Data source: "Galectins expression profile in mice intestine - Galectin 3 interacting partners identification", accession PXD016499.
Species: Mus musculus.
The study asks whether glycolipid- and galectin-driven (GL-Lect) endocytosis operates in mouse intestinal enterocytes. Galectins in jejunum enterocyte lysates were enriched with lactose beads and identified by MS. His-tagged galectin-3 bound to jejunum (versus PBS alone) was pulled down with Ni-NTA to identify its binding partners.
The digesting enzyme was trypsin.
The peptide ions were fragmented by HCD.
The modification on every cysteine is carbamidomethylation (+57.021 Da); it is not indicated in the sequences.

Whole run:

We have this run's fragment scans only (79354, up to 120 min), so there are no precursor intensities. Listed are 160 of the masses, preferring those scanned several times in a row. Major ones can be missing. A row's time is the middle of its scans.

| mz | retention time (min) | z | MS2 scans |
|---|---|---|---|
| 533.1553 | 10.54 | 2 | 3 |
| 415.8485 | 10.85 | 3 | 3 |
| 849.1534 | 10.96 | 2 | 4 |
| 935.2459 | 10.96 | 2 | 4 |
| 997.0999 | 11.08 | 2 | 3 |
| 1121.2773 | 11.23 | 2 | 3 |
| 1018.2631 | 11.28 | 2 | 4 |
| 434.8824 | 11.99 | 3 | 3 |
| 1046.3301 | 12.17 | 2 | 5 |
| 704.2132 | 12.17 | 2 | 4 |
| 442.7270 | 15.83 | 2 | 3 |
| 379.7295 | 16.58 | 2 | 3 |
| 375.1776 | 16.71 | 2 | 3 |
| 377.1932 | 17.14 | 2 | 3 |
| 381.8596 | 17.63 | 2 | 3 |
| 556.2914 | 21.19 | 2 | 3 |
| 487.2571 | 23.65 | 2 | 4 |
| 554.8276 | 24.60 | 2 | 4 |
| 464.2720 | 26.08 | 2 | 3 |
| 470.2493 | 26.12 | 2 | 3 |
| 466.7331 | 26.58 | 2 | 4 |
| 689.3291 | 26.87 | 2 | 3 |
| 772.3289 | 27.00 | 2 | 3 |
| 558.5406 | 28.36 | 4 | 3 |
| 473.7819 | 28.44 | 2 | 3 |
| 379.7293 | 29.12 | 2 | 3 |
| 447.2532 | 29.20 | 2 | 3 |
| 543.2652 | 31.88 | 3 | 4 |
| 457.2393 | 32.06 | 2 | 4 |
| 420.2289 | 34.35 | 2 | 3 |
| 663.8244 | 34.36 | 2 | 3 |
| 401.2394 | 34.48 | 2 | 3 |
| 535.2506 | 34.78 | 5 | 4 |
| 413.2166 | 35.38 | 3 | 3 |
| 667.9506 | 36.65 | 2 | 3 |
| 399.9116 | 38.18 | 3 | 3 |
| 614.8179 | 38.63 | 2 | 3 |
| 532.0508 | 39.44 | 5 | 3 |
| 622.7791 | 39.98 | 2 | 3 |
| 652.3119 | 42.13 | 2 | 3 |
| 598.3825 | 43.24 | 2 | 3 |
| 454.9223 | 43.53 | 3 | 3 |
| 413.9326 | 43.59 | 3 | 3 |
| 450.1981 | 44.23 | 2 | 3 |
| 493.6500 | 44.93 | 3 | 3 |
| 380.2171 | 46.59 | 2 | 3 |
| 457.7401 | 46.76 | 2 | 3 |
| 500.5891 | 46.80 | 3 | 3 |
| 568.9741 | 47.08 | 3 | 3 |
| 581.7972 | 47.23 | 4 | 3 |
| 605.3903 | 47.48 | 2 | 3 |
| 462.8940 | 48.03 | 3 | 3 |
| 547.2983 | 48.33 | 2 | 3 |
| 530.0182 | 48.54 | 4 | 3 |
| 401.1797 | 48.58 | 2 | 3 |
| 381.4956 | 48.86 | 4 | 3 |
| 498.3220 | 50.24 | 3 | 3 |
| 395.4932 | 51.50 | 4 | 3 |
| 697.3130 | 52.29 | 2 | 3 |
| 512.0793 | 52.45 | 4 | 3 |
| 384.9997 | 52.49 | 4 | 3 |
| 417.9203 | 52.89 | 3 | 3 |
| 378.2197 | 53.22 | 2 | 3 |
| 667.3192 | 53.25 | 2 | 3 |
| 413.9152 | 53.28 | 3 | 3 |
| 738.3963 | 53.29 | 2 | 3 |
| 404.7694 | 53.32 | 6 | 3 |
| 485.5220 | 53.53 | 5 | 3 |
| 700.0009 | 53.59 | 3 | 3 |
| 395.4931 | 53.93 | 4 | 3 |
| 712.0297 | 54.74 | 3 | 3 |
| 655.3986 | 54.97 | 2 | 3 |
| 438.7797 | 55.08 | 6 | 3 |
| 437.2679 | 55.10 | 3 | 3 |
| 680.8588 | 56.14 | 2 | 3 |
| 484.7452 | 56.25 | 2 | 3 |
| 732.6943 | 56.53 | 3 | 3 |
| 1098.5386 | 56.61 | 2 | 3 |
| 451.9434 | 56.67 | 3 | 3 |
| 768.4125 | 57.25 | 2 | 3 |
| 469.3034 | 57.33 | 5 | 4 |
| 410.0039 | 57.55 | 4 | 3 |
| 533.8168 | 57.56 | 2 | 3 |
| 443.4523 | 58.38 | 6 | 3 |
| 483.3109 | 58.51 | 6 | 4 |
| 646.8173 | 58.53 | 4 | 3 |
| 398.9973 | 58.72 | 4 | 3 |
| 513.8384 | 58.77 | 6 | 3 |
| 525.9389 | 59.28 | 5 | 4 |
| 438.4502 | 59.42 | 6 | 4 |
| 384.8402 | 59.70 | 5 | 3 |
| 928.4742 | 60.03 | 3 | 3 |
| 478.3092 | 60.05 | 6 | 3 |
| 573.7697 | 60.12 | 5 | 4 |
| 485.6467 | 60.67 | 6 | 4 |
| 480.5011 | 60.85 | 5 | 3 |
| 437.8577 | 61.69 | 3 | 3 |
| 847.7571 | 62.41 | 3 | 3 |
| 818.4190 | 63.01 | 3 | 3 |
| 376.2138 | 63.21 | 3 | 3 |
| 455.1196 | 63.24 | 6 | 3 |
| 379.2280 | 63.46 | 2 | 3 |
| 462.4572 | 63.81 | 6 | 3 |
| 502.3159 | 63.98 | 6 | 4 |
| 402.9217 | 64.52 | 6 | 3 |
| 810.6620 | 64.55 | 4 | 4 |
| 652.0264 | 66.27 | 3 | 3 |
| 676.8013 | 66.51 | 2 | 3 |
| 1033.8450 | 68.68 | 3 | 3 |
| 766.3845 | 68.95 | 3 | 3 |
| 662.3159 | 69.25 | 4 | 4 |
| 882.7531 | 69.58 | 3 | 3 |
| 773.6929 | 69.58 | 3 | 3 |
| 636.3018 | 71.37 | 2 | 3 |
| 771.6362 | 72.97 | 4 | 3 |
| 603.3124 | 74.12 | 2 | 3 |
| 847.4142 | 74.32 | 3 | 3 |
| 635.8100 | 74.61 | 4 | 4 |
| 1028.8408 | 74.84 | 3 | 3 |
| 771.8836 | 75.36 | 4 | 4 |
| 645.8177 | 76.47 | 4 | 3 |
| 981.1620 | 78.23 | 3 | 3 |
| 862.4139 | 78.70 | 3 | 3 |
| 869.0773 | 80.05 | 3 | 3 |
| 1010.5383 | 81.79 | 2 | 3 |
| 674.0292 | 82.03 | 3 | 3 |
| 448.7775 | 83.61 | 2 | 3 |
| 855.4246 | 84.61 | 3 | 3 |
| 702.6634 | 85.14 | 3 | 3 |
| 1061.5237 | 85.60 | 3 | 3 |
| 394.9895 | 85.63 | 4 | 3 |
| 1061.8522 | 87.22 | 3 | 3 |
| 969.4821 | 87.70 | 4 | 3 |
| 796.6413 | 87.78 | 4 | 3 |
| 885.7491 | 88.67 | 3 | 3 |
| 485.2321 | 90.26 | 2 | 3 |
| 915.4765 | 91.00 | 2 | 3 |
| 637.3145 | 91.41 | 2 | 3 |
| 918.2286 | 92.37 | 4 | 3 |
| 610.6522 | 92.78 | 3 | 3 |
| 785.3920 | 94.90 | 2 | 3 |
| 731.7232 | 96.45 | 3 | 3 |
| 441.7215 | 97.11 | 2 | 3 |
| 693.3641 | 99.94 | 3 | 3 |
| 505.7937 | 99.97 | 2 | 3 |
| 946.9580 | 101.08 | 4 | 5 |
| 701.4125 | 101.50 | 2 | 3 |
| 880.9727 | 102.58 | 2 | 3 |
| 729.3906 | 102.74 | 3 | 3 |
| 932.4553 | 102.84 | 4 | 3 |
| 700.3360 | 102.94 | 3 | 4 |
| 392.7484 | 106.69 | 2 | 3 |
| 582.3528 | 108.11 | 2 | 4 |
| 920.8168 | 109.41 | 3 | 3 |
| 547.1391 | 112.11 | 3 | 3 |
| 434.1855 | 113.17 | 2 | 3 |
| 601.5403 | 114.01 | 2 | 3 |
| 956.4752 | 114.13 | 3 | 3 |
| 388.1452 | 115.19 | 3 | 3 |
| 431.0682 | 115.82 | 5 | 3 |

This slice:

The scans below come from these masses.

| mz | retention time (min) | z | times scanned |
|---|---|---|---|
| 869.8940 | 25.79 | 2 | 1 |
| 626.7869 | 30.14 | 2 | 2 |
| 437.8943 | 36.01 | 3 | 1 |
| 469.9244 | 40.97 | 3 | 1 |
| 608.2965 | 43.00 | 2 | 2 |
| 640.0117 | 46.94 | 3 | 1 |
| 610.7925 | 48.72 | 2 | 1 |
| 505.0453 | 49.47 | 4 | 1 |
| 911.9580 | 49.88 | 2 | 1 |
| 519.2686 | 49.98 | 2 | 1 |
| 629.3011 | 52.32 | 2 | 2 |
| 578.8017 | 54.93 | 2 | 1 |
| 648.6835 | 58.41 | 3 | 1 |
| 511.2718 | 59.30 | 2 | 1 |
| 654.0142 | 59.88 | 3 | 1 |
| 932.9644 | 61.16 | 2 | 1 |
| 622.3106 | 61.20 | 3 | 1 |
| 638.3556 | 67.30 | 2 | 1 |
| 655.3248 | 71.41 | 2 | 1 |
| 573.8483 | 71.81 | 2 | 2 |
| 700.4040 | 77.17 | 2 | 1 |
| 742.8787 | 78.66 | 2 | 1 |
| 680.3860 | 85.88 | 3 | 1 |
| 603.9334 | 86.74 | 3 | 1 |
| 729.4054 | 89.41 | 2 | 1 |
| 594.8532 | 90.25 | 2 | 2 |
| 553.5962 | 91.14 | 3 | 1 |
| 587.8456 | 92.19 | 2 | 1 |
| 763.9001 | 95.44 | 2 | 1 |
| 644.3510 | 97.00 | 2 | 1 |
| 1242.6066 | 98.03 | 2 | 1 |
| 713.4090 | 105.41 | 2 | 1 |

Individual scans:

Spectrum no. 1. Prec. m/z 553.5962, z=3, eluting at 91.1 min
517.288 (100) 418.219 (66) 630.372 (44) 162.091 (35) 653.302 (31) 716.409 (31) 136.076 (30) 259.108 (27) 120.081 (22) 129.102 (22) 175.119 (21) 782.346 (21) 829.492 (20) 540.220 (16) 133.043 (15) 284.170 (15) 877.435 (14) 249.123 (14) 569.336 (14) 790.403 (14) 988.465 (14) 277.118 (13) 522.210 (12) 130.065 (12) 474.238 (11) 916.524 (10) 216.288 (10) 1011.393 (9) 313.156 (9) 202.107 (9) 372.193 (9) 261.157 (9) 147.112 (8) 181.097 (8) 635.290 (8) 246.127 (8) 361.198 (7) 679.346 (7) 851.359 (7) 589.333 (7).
Proposed peptide: [Acetyl]-SHSWLESCIVGWR [90%]
Assignments: 133.043 -> Imm-C(cam), 175.119 -> y1, 361.198 -> y2, 418.219 -> y3, 517.288 -> y4, 522.210 -> b4-H2O, 540.220 -> b4, 630.372 -> y5, 635.290 -> b5-H2O, 653.302 -> b5, 782.346 -> b6, 790.403 -> y6, 877.435 -> y7, 988.465 -> y8-H2O, 1011.393 -> b8-H2O

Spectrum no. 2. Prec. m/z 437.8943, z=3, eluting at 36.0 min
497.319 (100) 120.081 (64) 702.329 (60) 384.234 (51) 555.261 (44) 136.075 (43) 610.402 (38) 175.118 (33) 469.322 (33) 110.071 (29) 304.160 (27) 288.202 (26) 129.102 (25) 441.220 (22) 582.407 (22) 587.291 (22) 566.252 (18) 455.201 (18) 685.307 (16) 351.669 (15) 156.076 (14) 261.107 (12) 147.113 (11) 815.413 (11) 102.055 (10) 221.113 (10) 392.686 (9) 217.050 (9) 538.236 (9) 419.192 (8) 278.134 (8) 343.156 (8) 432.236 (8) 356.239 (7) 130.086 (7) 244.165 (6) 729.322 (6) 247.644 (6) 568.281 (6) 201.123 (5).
Proposed peptide: not identified

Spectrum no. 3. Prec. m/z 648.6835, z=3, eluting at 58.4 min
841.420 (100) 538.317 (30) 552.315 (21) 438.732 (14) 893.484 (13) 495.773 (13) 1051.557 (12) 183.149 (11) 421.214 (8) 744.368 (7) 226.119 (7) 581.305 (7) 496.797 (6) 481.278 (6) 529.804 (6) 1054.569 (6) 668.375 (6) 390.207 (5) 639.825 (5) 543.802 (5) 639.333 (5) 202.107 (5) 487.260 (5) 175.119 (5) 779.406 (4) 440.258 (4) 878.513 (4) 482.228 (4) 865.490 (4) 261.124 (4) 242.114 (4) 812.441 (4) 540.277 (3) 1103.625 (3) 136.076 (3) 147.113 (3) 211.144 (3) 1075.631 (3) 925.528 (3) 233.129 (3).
Proposed peptide: [Delta:H(2)C(2)]-IDREKPQPIPYVYGSR [80%]
Assignments: 136.076 -> Imm-Y, 175.119 -> y1, 183.149 -> int. PI-CO, 211.144 -> int. PI, 226.119 -> int. PQ, 233.129 -> int. PY-CO, 261.124 -> int. PY, 421.214 -> y7^2, 438.732 -> b7-NH3^2, 487.260 -> b8-NH3^2, 495.773 -> b8^2, 540.277 -> b4, 543.802 -> b9-NH3^2, 552.315 -> b9^2, 581.305 -> y5, 668.375 -> b5, 744.368 -> y6, 841.420 -> y7, 865.490 -> a7, 893.484 -> b7, 1051.557 -> y9, 1075.631 -> a9, 1103.625 -> b9

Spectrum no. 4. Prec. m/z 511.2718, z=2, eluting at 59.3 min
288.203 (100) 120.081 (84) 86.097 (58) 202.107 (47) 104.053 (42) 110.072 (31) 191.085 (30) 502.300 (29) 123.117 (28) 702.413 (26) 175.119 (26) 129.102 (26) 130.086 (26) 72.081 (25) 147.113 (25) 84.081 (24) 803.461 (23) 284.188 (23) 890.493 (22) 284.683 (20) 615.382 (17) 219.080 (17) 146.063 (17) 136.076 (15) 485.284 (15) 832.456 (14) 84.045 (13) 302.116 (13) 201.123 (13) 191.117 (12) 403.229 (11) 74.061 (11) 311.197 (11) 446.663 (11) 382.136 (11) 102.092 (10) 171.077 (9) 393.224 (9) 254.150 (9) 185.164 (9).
Proposed peptide: MSTSIVDLR [99%]
Assignments: 72.081 -> Imm-V, 74.061 -> Imm-T, 86.097 -> Imm-L/I, 104.053 -> Imm-M, 175.119 -> y1, 191.085 -> a2, 201.123 -> int. SI, 219.080 -> b2, 288.203 -> y2, 302.116 -> b3-H2O, 403.229 -> y3, 502.300 -> y4, 615.382 -> y5, 702.413 -> y6, 803.461 -> y7, 890.493 -> y8

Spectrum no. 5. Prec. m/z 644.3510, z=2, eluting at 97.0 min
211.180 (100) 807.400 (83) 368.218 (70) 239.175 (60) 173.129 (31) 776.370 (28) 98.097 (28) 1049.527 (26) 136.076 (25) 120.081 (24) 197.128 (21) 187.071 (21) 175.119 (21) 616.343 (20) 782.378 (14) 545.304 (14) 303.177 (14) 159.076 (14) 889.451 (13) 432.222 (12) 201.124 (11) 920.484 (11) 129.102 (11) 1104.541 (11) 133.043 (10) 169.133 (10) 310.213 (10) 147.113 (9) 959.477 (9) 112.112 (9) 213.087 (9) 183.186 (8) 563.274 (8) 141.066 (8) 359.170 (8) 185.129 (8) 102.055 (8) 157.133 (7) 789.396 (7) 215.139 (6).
Proposed peptide: [Delta:H(2)C(2)]-IVEIPFNSTNK [85%]
Assignments: 102.055 -> Imm-E, 112.112 -> a1, 120.081 -> Imm-F, 129.102 -> y1-H2O, 147.113 -> y1, 211.180 -> a2, 239.175 -> b2, 359.170 -> int. PFN, 368.218 -> b3, 563.274 -> y5, 789.396 -> y7-H2O, 807.400 -> y7, 920.484 -> y8, 1049.527 -> y9

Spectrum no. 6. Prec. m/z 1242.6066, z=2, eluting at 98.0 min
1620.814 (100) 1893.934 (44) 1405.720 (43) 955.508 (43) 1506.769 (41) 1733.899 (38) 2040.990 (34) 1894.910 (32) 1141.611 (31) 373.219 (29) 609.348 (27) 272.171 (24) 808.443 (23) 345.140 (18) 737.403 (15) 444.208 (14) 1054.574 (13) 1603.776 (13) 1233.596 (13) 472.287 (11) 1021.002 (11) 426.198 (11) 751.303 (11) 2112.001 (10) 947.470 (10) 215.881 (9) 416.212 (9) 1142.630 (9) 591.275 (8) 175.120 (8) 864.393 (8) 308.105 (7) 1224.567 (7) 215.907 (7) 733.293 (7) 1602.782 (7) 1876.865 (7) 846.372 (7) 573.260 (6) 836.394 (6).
Proposed peptide: GTADVFCINTYTSVFAQHVTPR [99%]
Assignments: 175.120 -> y1, 272.171 -> y2, 308.105 -> int. FC, 345.140 -> b4, 373.219 -> y3, 416.212 -> a5, 426.198 -> b5-H2O, 444.208 -> b5, 472.287 -> y4, 573.260 -> b6-H2O, 591.275 -> b6, 609.348 -> y5, 733.293 -> b7-H2O, 737.403 -> y6, 751.303 -> b7, 808.443 -> y7, 836.394 -> a8, 846.372 -> b8-H2O, 864.393 -> b8, 947.470 -> y16^2, 955.508 -> y8, 1021.002 -> y17^2, 1054.574 -> y9, 1141.611 -> y10, 1233.596 -> precursor-H2O^2, 1405.720 -> y12, 1506.769 -> y13, 1602.782 -> y14-H2O, 1603.776 -> y14-NH3, 1620.814 -> y14, 1733.899 -> y15, 1893.934 -> y16, 2040.990 -> y17, 2112.001 -> b19

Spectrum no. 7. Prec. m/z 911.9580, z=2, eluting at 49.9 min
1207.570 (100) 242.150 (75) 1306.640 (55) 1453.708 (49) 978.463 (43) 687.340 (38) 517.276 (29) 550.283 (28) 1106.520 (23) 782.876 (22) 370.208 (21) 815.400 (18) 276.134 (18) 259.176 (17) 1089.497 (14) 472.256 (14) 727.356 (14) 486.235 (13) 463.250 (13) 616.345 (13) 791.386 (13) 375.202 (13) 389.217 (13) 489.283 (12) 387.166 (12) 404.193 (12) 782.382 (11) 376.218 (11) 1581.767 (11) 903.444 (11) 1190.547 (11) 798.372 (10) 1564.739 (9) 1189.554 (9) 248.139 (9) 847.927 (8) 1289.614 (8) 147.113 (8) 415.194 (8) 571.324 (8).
Proposed peptide: GAIQFVTQYQHSSTQK [99%]
Assignments: 147.113 -> y1, 242.150 -> b3, 248.139 -> int. QF-CO, 276.134 -> int. QF, 370.208 -> b4, 375.202 -> int. QFV, 376.218 -> y3, 389.217 -> int. IQF, 463.250 -> y4, 489.283 -> a5, 517.276 -> b5, 550.283 -> y5, 616.345 -> b6, 687.340 -> y6, 727.356 -> y12^2, 782.382 -> y13-H2O^2, 782.876 -> y13-NH3^2, 791.386 -> y13^2, 798.372 -> y7-NH3, 815.400 -> y7, 847.927 -> y14^2, 903.444 -> precursor-NH3^2, 978.463 -> y8, 1089.497 -> y9-NH3, 1106.520 -> y9, 1189.554 -> y10-H2O, 1190.547 -> y10-NH3, 1207.570 -> y10, 1289.614 -> y11-NH3, 1306.640 -> y11, 1453.708 -> y12, 1564.739 -> y13-NH3, 1581.767 -> y13

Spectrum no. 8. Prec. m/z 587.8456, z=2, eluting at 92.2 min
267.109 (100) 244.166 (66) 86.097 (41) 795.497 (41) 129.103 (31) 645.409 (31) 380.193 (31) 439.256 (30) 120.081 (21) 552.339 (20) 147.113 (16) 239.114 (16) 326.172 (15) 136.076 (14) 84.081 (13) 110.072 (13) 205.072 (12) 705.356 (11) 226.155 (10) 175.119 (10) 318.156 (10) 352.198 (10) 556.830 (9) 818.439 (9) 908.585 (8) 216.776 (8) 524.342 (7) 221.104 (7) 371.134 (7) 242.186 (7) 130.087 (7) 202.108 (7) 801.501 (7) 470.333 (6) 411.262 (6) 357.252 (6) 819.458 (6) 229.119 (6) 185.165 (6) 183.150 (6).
Proposed peptide: [Formyl]-THLPIDLLPK [80%] / T[Formyl]HLPIDLLPK [5%]
Positional isomers that this scan does not fully resolve.
Assignments, assuming the first: 84.081 -> Imm-K-NH3, 86.097 -> Imm-L/I, 110.072 -> Imm-H, 129.103 -> y1-H2O, 130.087 -> y1-NH3, 147.113 -> y1, 226.155 -> y2-H2O, 229.119 -> int. ID, 239.114 -> a2, 244.166 -> y2, 267.109 -> b2, 326.172 -> int. PID, 352.198 -> a3, 357.252 -> y3, 380.193 -> b3, 439.256 -> int. LPID, 470.333 -> y4, 552.339 -> int. PIDLL, 705.356 -> b6, 795.497 -> y7, 818.439 -> b7, 908.585 -> y8

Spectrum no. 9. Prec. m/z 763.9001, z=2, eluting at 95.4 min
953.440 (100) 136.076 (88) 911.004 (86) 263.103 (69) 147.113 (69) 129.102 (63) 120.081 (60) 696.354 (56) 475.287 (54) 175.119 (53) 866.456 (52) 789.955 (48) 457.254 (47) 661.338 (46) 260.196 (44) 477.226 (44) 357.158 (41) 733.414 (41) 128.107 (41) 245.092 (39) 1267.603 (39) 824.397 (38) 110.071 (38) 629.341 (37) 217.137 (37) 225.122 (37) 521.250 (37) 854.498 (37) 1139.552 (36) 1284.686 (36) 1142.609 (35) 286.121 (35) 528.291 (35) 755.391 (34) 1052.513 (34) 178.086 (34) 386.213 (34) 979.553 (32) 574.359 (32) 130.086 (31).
Proposed peptide: QEKM[Oxidation]YKDLSQLK [90%]
Assignments: 129.102 -> y1-H2O, 130.086 -> y1-NH3, 136.076 -> Imm-Y, 147.113 -> y1, 260.196 -> y2, 475.287 -> y4, 755.391 -> precursor-NH3^2, 824.397 -> b6, 1052.513 -> b8, 1267.603 -> b10

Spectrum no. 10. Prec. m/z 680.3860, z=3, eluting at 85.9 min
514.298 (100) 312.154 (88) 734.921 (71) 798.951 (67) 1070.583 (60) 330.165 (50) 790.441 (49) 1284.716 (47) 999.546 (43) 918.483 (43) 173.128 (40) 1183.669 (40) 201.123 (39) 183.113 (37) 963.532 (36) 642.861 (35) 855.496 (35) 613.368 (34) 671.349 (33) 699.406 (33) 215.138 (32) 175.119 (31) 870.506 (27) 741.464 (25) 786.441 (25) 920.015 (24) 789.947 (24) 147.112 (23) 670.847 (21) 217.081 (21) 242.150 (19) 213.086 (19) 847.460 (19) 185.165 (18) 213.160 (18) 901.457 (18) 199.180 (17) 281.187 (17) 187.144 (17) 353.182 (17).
Proposed peptide: LSEIQALTLAEEKVPLER [99%]
Assignments: 173.128 -> a2, 175.119 -> y1, 183.113 -> b2-H2O, 187.144 -> int. LT-CO, 201.123 -> b2, 215.138 -> int. LT, 217.081 -> int. SE, 242.150 -> int. IQ, 312.154 -> b3-H2O, 330.165 -> b3, 514.298 -> y4, 613.368 -> y5, 642.861 -> y11^2, 699.406 -> y12^2, 734.921 -> y13^2, 741.464 -> y6, 789.947 -> y14-H2O^2, 790.441 -> y14-NH3^2, 798.951 -> y14^2, 855.496 -> y15^2, 870.506 -> y7, 920.015 -> y16^2, 963.532 -> y17^2, 999.546 -> y8, 1070.583 -> y9, 1183.669 -> y10, 1284.716 -> y11

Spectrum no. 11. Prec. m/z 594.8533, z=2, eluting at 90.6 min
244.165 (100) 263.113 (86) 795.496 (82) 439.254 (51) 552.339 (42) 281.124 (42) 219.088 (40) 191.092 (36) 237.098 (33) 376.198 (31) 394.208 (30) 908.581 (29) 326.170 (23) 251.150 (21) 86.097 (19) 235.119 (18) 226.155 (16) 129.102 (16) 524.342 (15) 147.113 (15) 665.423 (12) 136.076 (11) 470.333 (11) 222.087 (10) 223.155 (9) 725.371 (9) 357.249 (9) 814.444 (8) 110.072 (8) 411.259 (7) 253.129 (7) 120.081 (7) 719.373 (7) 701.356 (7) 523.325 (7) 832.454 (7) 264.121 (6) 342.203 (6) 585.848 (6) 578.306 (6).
Proposed peptide: [Acetyl]-THLPIDLLPK [85%]
Assignments: 86.097 -> Imm-L/I, 110.072 -> Imm-H, 129.102 -> y1-H2O, 147.113 -> y1, 223.155 -> int. HL-CO, 226.155 -> y2-H2O, 244.165 -> y2, 251.150 -> int. HL, 253.129 -> a2, 263.113 -> b2-H2O, 281.124 -> b2, 326.170 -> int. PID, 342.203 -> int. IDL, 357.249 -> y3, 376.198 -> b3-H2O, 394.208 -> b3, 439.254 -> int. LPID, 470.333 -> y4, 523.325 -> y9^2, 552.339 -> int. PIDLL, 585.848 -> precursor-H2O^2, 701.356 -> b6-H2O, 719.373 -> b6, 795.496 -> y7, 814.444 -> b7-H2O, 832.454 -> b7, 908.581 -> y8

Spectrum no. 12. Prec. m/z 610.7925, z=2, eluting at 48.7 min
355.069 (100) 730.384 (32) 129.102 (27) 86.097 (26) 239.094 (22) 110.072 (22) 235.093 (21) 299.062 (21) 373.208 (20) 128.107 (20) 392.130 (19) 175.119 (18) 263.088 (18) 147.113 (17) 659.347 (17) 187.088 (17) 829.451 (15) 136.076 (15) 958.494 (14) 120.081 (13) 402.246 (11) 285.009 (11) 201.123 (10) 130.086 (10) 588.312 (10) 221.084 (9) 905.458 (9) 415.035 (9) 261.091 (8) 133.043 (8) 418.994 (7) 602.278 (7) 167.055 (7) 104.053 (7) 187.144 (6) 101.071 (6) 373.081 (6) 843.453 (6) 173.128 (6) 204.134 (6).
Proposed peptide: MMEVAAADVQR [99%]
Assignments: 101.071 -> Imm-Q, 104.053 -> Imm-M, 175.119 -> y1, 235.093 -> a2, 263.088 -> b2, 392.130 -> b3, 402.246 -> y3, 588.312 -> y5, 602.278 -> precursor-NH3^2, 659.347 -> y6, 730.384 -> y7, 829.451 -> y8, 958.494 -> y9

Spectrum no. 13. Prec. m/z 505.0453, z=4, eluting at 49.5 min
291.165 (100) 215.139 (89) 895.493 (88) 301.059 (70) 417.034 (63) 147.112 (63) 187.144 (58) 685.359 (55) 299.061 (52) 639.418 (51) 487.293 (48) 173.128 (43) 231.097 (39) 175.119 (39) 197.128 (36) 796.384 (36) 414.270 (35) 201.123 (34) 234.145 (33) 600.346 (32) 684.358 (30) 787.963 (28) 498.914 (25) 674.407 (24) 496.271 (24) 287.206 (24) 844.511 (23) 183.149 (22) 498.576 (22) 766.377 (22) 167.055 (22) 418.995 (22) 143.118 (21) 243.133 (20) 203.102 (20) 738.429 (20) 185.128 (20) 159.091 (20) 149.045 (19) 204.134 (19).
Proposed peptide: VTELVQHVTGWKPKPGLK [90%]
Assignments: 147.112 -> y1, 159.091 -> Imm-W, 173.128 -> a2, 201.123 -> b2, 414.270 -> y4, 639.418 -> y6, 674.407 -> y12^2, 738.429 -> y13^2, 787.963 -> y14^2, 844.511 -> y15^2

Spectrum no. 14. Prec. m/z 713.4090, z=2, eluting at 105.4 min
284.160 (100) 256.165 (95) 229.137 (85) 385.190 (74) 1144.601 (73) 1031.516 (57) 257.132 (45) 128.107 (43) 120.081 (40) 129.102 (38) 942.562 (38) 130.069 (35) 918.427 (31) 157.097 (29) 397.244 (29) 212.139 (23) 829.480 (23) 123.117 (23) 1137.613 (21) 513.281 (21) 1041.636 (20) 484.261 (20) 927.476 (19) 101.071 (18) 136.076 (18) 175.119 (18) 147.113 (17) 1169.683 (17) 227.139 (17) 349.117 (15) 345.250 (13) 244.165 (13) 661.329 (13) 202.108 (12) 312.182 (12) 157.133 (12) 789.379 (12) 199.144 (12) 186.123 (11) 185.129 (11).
Proposed peptide: [Delta:H(2)C(2)]-VMQVLNADAIVVK [80%]
Assignments: 101.071 -> Imm-Q, 129.102 -> y1-H2O, 147.113 -> y1, 229.137 -> a2, 257.132 -> b2, 345.250 -> y3, 385.190 -> b3, 484.261 -> b4, 829.480 -> y8, 942.562 -> y9, 1041.636 -> y10, 1169.683 -> y11

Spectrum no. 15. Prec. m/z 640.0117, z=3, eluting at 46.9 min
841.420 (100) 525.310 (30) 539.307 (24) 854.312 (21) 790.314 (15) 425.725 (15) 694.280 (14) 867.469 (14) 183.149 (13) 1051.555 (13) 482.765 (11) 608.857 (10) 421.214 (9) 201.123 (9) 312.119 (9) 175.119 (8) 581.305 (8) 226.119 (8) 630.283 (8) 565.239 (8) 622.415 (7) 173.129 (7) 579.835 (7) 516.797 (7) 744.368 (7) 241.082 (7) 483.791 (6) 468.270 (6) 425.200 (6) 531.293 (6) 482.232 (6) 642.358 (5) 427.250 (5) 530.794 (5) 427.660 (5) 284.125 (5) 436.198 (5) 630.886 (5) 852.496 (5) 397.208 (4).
Proposed peptide: IDREKPQPIPYVYGSR [99%]
Assignments: 175.119 -> y1, 201.123 -> a2, 226.119 -> int. PQ, 421.214 -> y7^2, 425.725 -> b7-NH3^2, 482.232 -> y4, 482.765 -> b8^2, 530.794 -> b9-NH3^2, 531.293 -> b9-NH3^2 iso1, 539.307 -> b9^2, 581.305 -> y5, 642.358 -> b5, 744.368 -> y6, 841.420 -> y7, 867.469 -> b7, 1051.555 -> y9

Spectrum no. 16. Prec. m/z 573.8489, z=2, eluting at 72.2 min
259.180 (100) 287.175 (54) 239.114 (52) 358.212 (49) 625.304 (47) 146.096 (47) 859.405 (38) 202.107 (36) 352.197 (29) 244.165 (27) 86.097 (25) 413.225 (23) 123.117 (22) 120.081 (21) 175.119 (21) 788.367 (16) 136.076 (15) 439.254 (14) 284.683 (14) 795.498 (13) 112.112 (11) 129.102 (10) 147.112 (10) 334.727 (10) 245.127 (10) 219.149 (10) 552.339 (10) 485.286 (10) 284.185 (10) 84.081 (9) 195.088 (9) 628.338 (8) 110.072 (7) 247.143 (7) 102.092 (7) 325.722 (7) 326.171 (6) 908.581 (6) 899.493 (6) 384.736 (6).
Compared with scan 11, the neutral mass is about 42.01 Da lighter. The peaks in common include scan 11's y1, y2, y7 and y8. Shifted by that mass: that scan's b2 to 239.114, b3 to 352.197.
Proposed peptide: THLPIDLLPK [90%]
Assignments: 84.081 -> Imm-K-NH3, 86.097 -> Imm-L/I, 110.072 -> Imm-H, 129.102 -> y1-H2O, 147.112 -> y1, 239.114 -> b2, 244.165 -> y2, 326.171 -> int. PID, 352.197 -> b3, 439.254 -> int. LPID, 552.339 -> int. PIDLL, 795.498 -> y7, 908.581 -> y8

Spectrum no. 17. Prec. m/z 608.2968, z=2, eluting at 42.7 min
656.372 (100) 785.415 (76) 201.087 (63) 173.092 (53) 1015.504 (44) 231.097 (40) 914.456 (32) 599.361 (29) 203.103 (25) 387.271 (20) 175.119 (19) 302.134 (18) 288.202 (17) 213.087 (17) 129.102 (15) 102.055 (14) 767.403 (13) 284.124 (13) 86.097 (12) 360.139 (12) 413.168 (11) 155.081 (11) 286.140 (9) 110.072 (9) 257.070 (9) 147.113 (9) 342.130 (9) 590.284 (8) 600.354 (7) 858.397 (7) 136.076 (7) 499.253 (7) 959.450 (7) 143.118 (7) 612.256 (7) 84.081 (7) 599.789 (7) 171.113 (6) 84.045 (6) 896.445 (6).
Proposed peptide: AETEEGPDVLR [99%]
Assignments: 84.045 -> Imm-E-H2O, 86.097 -> Imm-L/I, 102.055 -> Imm-E, 155.081 -> int. GP, 173.092 -> a2, 175.119 -> y1, 201.087 -> b2, 203.103 -> int. ET-CO, 213.087 -> int. PD, 231.097 -> int. ET, 284.124 -> b3-H2O, 288.202 -> y2, 302.134 -> b3, 342.130 -> int. ETE-H2O, 360.139 -> int. ETE, 387.271 -> y3, 413.168 -> b4-H2O, 499.253 -> y9-H2O^2, 656.372 -> y6, 767.403 -> y7-H2O, 785.415 -> y7, 896.445 -> y8-H2O, 914.456 -> y8, 1015.504 -> y9

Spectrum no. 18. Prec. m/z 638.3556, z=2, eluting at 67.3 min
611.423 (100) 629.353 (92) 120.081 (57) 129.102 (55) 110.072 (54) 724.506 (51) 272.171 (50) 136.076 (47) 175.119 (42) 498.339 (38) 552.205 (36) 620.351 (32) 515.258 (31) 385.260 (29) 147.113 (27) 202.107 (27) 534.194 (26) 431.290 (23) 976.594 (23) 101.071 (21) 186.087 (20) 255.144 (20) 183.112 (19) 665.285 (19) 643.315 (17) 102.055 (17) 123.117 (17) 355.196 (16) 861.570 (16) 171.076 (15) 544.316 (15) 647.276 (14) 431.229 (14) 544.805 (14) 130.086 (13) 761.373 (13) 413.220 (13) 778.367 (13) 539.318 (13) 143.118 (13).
Proposed peptide: [Acetyl]-EQDHIIIIPR [85%]
Assignments: 101.071 -> Imm-Q, 102.055 -> Imm-E, 110.072 -> Imm-H, 175.119 -> y1, 255.144 -> y2-NH3, 272.171 -> y2, 385.260 -> y3, 431.290 -> y7^2, 498.339 -> y4, 534.194 -> b4-H2O, 544.316 -> y9-NH3^2, 552.205 -> b4, 611.423 -> y5, 629.353 -> precursor-H2O^2, 647.276 -> b5-H2O, 665.285 -> b5, 724.506 -> y6, 778.367 -> b6, 861.570 -> y7, 976.594 -> y8

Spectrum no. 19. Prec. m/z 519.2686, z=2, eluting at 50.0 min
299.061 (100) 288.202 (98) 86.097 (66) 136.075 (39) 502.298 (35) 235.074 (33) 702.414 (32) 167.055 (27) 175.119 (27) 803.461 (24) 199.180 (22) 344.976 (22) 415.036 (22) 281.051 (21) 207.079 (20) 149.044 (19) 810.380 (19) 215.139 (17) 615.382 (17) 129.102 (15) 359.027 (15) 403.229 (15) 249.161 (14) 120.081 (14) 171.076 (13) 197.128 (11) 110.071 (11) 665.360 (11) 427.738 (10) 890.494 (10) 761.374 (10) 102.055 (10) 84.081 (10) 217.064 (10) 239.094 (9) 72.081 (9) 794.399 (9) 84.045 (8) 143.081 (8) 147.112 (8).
Compared with scan 4, this peptide measures about 15.99 Da heavier. Recurring here: that scan's y1, y2, y3, y4, y5, y6, y7 and y8. Shifted by that mass: scan 4's b2 to 235.074.
Proposed peptide: M[Oxidation]STSIVDLR [99%]
Assignments: 72.081 -> Imm-V, 86.097 -> Imm-L/I, 171.076 -> b2-CH4SO, 175.119 -> y1, 207.079 -> a2, 217.064 -> b2-H2O, 235.074 -> b2, 288.202 -> y2, 403.229 -> y3, 502.298 -> y4, 615.382 -> y5, 702.414 -> y6, 803.461 -> y7, 890.494 -> y8

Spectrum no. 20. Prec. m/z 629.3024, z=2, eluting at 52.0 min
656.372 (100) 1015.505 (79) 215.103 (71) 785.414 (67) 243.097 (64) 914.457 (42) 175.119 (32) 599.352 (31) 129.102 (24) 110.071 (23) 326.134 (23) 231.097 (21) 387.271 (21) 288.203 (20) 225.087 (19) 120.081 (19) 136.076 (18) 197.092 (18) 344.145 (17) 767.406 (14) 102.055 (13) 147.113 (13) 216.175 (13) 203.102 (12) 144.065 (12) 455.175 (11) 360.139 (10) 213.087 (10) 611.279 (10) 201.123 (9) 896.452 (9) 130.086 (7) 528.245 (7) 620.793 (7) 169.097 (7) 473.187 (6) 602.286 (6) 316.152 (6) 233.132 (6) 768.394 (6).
Relative to scan 17, this peptide measures about 42.01 Da heavier. Shared peaks include that scan's y1, y2, y3, y6, y7, y8 and y9. Moved by the same mass: scan 17's b2 to 243.097, b3 to 344.145.
Proposed peptide: [Acetyl]-AETEEGPDVLR [85%]
Assignments: 102.055 -> Imm-E, 175.119 -> y1, 203.102 -> int. ET-CO, 213.087 -> int. PD, 215.103 -> a2, 225.087 -> b2-H2O, 231.097 -> int. ET, 243.097 -> b2, 288.203 -> y2, 316.152 -> a3, 326.134 -> b3-H2O, 344.145 -> b3, 360.139 -> int. ETE, 387.271 -> y3, 455.175 -> b4-H2O, 473.187 -> b4, 599.352 -> y5, 620.793 -> precursor-NH3^2, 656.372 -> y6, 767.406 -> y7-H2O, 768.394 -> y7-NH3, 785.414 -> y7, 896.452 -> y8-H2O, 914.457 -> y8, 1015.505 -> y9

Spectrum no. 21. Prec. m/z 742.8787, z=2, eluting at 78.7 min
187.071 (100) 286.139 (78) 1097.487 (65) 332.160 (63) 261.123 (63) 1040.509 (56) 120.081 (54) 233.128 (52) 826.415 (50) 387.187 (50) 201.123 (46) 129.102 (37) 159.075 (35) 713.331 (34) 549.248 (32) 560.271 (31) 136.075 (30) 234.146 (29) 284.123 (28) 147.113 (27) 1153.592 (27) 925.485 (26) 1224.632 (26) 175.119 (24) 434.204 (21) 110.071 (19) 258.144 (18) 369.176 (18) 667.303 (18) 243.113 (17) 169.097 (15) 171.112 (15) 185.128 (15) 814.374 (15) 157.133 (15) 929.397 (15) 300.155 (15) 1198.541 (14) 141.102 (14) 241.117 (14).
Proposed peptide: [Acetyl]-AFALDVINSAHER [65%]
Assignments: 110.071 -> Imm-H, 120.081 -> Imm-F, 157.133 -> int. AL-CO, 159.075 -> int. SA, 175.119 -> y1, 185.128 -> int. AL, 233.128 -> a2, 243.113 -> b2-H2O, 261.123 -> b2, 300.155 -> int. ALD, 332.160 -> b3, 560.271 -> b5, 713.331 -> y6, 826.415 -> y7, 925.485 -> y8, 1040.509 -> y9, 1153.592 -> y10, 1224.632 -> y11

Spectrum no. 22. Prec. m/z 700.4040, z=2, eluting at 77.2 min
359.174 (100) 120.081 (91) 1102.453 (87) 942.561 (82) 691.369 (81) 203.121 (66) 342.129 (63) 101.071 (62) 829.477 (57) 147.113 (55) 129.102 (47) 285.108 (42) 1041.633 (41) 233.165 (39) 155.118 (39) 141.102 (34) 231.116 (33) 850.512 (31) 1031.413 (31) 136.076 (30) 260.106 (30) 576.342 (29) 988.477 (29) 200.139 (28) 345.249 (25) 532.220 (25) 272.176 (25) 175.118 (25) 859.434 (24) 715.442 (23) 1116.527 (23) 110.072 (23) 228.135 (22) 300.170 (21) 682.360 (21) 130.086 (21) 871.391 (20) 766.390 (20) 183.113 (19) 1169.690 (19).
Proposed peptide: VMQVLNADAIVVK [99%]
Assignments: 101.071 -> Imm-Q, 129.102 -> y1-H2O, 130.086 -> y1-NH3, 147.113 -> y1, 203.121 -> a2, 231.116 -> b2, 345.249 -> y3, 359.174 -> b3, 576.342 -> y11-H2O^2, 829.477 -> y8, 942.561 -> y9, 1041.633 -> y10, 1169.690 -> y11

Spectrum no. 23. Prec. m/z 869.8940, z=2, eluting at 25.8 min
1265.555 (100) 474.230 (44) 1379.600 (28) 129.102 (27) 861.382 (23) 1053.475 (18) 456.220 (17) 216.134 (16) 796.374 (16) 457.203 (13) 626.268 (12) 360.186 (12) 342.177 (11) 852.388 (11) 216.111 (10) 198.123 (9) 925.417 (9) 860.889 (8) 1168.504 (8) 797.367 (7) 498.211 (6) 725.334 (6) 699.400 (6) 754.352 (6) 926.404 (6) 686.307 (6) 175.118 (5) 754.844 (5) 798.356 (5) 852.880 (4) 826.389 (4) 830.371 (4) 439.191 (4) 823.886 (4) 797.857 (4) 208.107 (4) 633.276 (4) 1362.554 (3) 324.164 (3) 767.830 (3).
Proposed peptide: GSSKNPDQEAVQCYR [99%]
Assignments: 175.118 -> y1, 198.123 -> int. SK-H2O, 216.134 -> int. SK, 342.177 -> b4-H2O, 360.186 -> b4, 456.220 -> b5-H2O, 457.203 -> b5-NH3, 474.230 -> b5, 498.211 -> y3, 626.268 -> y4, 633.276 -> y10^2, 686.307 -> b7, 725.334 -> y5, 754.352 -> y12^2, 796.374 -> y6, 797.857 -> y13^2, 798.356 -> y13^2 iso1, 860.889 -> precursor-H2O^2, 861.382 -> precursor-NH3^2, 925.417 -> y7, 1053.475 -> y8, 1168.504 -> y9, 1265.555 -> y10, 1362.554 -> y11-NH3, 1379.600 -> y11

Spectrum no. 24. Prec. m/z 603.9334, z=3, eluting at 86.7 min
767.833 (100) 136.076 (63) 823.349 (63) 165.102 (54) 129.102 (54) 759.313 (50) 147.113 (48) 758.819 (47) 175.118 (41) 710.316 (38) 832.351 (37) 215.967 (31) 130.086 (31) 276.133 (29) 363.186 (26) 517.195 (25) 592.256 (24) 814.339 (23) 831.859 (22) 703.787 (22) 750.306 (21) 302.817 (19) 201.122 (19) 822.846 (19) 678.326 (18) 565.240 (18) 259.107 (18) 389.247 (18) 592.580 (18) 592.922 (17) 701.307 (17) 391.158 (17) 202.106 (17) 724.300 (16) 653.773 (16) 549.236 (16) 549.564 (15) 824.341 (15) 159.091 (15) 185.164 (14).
Proposed peptide: FQDLGAAYEVLSDSEK with a calcium ion in place of two protons (+37.947 Da) (unlocalised) [90%]
Assignments: 129.102 -> y1-H2O, 130.086 -> y1-NH3, 136.076 -> Imm-Y, 147.113 -> y1, 201.122 -> int. LS, 259.107 -> b2-NH3, 276.133 -> b2, 363.186 -> y3, 391.158 -> b3, 565.240 -> y5, 653.773 -> y12^2, 678.326 -> y6, 701.307 -> y13-H2O^2, 710.316 -> y13^2, 758.819 -> y14-H2O^2, 759.313 -> y14-NH3^2, 767.833 -> y14^2, 822.846 -> y15-H2O^2, 823.349 -> y15-NH3^2, 831.859 -> y15^2

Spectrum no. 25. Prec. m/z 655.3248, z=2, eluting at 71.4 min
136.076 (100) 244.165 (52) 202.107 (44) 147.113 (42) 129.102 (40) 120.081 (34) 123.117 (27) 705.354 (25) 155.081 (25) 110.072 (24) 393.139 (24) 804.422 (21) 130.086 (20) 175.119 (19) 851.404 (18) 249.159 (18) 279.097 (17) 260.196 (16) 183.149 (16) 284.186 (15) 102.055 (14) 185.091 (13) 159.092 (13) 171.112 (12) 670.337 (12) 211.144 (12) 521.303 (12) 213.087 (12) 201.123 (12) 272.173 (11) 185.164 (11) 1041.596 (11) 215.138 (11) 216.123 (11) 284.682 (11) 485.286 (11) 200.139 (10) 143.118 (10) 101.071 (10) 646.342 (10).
Proposed peptide: YDNLVAQFDPK [99%]
Assignments: 101.071 -> Imm-Q, 120.081 -> Imm-F, 129.102 -> y1-H2O, 130.086 -> y1-NH3, 136.076 -> Imm-Y, 143.118 -> int. VA-CO, 147.113 -> y1, 171.112 -> int. VA, 185.091 -> int. DP-CO, 213.087 -> int. DP, 244.165 -> y2, 279.097 -> b2, 393.139 -> b3, 705.354 -> y6, 804.422 -> y7

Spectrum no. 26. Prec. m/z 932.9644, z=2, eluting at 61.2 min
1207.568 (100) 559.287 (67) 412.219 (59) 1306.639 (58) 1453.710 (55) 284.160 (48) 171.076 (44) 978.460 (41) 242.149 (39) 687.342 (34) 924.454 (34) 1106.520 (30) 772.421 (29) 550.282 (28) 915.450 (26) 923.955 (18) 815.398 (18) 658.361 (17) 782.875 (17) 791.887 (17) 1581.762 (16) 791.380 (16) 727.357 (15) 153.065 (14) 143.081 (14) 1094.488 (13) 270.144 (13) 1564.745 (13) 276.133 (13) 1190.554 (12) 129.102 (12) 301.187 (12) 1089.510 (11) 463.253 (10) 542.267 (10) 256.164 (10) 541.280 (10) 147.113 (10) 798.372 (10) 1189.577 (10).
Relative to scan 7, this peptide measures about 42.01 Da heavier. Recurring here: scan 7's y8, y9, y10, y11, y12, y12^2, y13 and y13^2. Moved by the same mass: scan 7's b3 to 284.160, b4 to 412.219, b5 to 559.287, b6 to 658.361.
Proposed peptide: [Acetyl]-GAIQFVTQYQHSSTQK [85%]
Assignments: 129.102 -> y1-H2O, 143.081 -> a2, 147.113 -> y1, 153.065 -> b2-H2O, 171.076 -> b2, 242.149 -> int. IQ, 256.164 -> a3, 276.133 -> int. QF, 284.160 -> b3, 412.219 -> b4, 463.253 -> y4, 541.280 -> b5-H2O, 550.282 -> y5, 559.287 -> b5, 658.361 -> b6, 687.342 -> y6, 727.357 -> y12^2, 782.875 -> y13-NH3^2, 791.380 -> y13^2, 791.887 -> y13^2 iso1, 798.372 -> y7-NH3, 815.398 -> y7, 923.955 -> precursor-H2O^2, 924.454 -> precursor-NH3^2, 978.460 -> y8, 1106.520 -> y9, 1207.568 -> y10, 1306.639 -> y11, 1453.710 -> y12, 1564.745 -> y13-NH3, 1581.762 -> y13

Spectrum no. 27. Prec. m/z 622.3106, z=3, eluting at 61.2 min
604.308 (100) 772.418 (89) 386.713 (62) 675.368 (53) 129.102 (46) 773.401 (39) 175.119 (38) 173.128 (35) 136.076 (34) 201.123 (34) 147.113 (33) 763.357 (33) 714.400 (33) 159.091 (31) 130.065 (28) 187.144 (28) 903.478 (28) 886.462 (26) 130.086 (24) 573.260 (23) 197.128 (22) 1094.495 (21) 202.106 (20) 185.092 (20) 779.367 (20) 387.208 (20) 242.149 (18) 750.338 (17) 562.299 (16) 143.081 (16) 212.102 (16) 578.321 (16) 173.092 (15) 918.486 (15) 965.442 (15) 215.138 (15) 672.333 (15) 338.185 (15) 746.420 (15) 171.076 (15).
Proposed peptide: no confident match

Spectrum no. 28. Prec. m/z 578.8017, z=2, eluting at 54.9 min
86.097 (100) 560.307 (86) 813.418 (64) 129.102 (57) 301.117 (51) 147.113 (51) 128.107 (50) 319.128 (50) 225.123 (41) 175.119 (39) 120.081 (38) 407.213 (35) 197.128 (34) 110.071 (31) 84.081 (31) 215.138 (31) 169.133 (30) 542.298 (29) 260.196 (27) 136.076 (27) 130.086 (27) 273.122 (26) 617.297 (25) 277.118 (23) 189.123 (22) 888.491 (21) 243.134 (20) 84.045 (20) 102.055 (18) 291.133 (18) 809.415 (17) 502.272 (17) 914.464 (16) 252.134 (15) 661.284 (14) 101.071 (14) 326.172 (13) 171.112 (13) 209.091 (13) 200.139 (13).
Proposed peptide: [Acetyl]-ISTPVDVNNR [85%]
Assignments: 86.097 -> Imm-L/I, 128.107 -> a1, 175.119 -> y1, 215.138 -> a2, 225.123 -> b2-H2O, 243.134 -> b2, 326.172 -> b3-H2O, 407.213 -> y7^2, 502.272 -> y4, 617.297 -> y5, 813.418 -> y7, 914.464 -> y8

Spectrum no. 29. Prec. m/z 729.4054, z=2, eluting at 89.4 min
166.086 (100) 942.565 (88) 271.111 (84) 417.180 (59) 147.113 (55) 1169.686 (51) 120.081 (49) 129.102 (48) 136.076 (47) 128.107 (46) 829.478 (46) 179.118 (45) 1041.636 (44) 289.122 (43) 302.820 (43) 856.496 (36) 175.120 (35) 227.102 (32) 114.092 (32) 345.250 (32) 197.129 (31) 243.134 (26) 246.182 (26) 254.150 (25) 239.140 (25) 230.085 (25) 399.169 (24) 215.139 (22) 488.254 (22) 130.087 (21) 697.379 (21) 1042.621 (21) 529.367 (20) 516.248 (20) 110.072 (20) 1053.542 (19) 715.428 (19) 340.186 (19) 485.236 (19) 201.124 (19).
Relative to scan 22, the neutral mass is about 58.00 Da heavier. Recurring here: scan 22's y1, y3, y8, y9, y10 and y11. Moved by the same mass: that scan's b2 to 289.122, b3 to 417.180.
Proposed peptide: [Acetyl]-VM[Oxidation]QVLNADAIVVK [80%]
Assignments: 114.092 -> a1, 129.102 -> y1-H2O, 130.087 -> y1-NH3, 147.113 -> y1, 246.182 -> y2, 271.111 -> b2-H2O, 289.122 -> b2, 345.250 -> y3, 399.169 -> b3-H2O, 417.180 -> b3, 488.254 -> a4, 516.248 -> b4, 529.367 -> y5, 715.428 -> y7, 829.478 -> y8, 942.565 -> y9, 1041.636 -> y10, 1169.686 -> y11

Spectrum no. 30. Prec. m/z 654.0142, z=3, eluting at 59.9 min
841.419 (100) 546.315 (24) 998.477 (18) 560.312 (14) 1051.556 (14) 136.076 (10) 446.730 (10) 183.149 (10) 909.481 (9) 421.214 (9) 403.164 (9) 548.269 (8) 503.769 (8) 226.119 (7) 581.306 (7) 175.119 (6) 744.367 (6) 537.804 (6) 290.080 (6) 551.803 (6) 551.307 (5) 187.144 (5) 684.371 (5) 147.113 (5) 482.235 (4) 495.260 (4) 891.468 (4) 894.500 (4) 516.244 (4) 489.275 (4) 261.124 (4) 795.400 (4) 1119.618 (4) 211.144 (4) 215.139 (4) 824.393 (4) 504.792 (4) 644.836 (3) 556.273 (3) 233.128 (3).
Relative to scan 15, the neutral mass is about 42.01 Da heavier. Shared peaks include that scan's y1, y4, y5, y6, y7, y7^2 and y9. Moved by the same mass, divided by the ion's charge: that scan's b5 to 684.371, b7 to 909.481, b8^2 to 503.769, b9^2 to 560.312.
Proposed peptide: [Acetyl]-IDREKPQPIPYVYGSR [80%]
Assignments: 136.076 -> Imm-Y, 175.119 -> y1, 183.149 -> int. PI-CO, 211.144 -> int. PI, 226.119 -> int. PQ, 233.128 -> int. PY-CO, 261.124 -> int. PY, 421.214 -> y7^2, 446.730 -> b7-NH3^2, 482.235 -> y4, 495.260 -> b8-NH3^2, 503.769 -> b8^2, 551.307 -> b9-H2O^2, 551.803 -> b9-NH3^2, 556.273 -> b4, 560.312 -> b9^2, 581.306 -> y5, 684.371 -> b5, 744.367 -> y6, 824.393 -> y7-NH3, 841.419 -> y7, 891.468 -> b7-H2O, 909.481 -> b7, 1051.556 -> y9, 1119.618 -> b9

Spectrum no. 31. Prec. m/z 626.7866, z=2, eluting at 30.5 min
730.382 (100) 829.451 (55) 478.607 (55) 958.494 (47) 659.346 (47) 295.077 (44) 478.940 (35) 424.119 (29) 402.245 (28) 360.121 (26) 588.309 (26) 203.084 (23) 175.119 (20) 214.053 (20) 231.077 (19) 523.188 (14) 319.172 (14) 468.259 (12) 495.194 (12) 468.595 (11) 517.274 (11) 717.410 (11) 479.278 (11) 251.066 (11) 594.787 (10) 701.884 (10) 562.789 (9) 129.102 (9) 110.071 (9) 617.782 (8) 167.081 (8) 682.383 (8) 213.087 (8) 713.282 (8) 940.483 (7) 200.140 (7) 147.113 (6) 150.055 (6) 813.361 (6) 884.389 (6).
Relative to scan 12, the neutral mass is about 31.99 Da heavier. The peaks in common include that scan's y1, y3, y5, y6, y7, y8 and y9. Moved by the same mass: scan 12's b2 to 295.077, b3 to 424.119.
Proposed peptide: M[Oxidation]M[Oxidation]EVAAADVQR [99%]
Assignments: 175.119 -> y1, 231.077 -> b2-CH4SO, 295.077 -> b2, 360.121 -> b3-CH4SO, 402.245 -> y3, 424.119 -> b3, 495.194 -> a4, 517.274 -> y4, 523.188 -> b4, 588.309 -> y5, 594.787 -> precursor-CH4SO^2, 617.782 -> precursor-H2O^2, 659.346 -> y6, 730.382 -> y7, 829.451 -> y8, 940.483 -> y9-H2O, 958.494 -> y9

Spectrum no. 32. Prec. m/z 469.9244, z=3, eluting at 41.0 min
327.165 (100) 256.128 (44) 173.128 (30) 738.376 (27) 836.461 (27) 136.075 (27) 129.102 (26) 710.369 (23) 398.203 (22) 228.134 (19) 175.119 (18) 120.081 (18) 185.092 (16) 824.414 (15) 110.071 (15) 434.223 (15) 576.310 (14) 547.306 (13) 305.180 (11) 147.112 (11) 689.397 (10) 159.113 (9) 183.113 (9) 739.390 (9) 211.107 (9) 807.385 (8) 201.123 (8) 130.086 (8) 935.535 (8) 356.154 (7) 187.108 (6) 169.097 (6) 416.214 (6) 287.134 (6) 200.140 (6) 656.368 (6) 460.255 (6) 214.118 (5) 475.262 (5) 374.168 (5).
Proposed peptide: VSGGTAVFITGKDR [99%]
Assignments: 120.081 -> Imm-F, 159.113 -> a2, 169.097 -> b2-H2O, 175.119 -> y1, 187.108 -> b2, 475.262 -> y4, 576.310 -> y5, 689.397 -> y6, 836.461 -> y7, 935.535 -> y8
Probably co-isolated: LNYIEGTK/2 at m/z 469.25, with 147.112 -> y1, 228.134 -> b2, 305.180 -> y3, 434.223 -> y4, 547.306 -> y5, 710.369 -> y6, 824.414 -> y7

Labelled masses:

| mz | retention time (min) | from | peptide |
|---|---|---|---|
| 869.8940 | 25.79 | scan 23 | GSSKNPDQEAVQCYR |
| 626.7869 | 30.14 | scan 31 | M[Oxidation]M[Oxidation]EVAAADVQR |
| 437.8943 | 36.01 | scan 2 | no label |
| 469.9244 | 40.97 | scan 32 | VSGGTAVFITGKDR |
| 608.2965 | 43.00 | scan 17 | AETEEGPDVLR |
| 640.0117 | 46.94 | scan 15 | IDREKPQPIPYVYGSR |
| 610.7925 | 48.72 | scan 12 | MMEVAAADVQR |
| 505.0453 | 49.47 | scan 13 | VTELVQHVTGWKPKPGLK |
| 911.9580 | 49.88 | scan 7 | GAIQFVTQYQHSSTQK |
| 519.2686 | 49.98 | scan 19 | M[Oxidation]STSIVDLR |
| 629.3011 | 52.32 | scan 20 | [Acetyl]-AETEEGPDVLR |
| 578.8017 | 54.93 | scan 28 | [Acetyl]-ISTPVDVNNR |
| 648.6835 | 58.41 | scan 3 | [Delta:H(2)C(2)]-IDREKPQPIPYVYGSR (uncertain) |
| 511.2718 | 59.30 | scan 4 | MSTSIVDLR |
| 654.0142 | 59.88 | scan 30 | [Acetyl]-IDREKPQPIPYVYGSR (uncertain) |
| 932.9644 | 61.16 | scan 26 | [Acetyl]-GAIQFVTQYQHSSTQK |
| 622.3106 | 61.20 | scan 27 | no label |
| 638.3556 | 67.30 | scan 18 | [Acetyl]-EQDHIIIIPR |
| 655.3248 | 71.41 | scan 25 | YDNLVAQFDPK |
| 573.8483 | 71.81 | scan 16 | THLPIDLLPK |
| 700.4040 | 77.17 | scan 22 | VMQVLNADAIVVK |
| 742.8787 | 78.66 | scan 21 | [Acetyl]-AFALDVINSAHER (uncertain) |
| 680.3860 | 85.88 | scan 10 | LSEIQALTLAEEKVPLER |
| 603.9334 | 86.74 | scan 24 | FQDLGAAYEVLSDSEK plus a calcium ion in place of two protons (+37.947 Da), site not determined |
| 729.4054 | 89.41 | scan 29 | [Acetyl]-VM[Oxidation]QVLNADAIVVK (uncertain) |
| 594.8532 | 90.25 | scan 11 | [Acetyl]-THLPIDLLPK |
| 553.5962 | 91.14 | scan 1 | [Acetyl]-SHSWLESCIVGWR |
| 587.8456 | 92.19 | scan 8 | [Formyl]-THLPIDLLPK (site uncertain) |
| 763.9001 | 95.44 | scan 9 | QEKM[Oxidation]YKDLSQLK |
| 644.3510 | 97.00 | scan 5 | [Delta:H(2)C(2)]-IVEIPFNSTNK |
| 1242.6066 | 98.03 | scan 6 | GTADVFCINTYTSVFAQHVTPR |
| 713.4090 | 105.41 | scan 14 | [Delta:H(2)C(2)]-VMQVLNADAIVVK (uncertain) |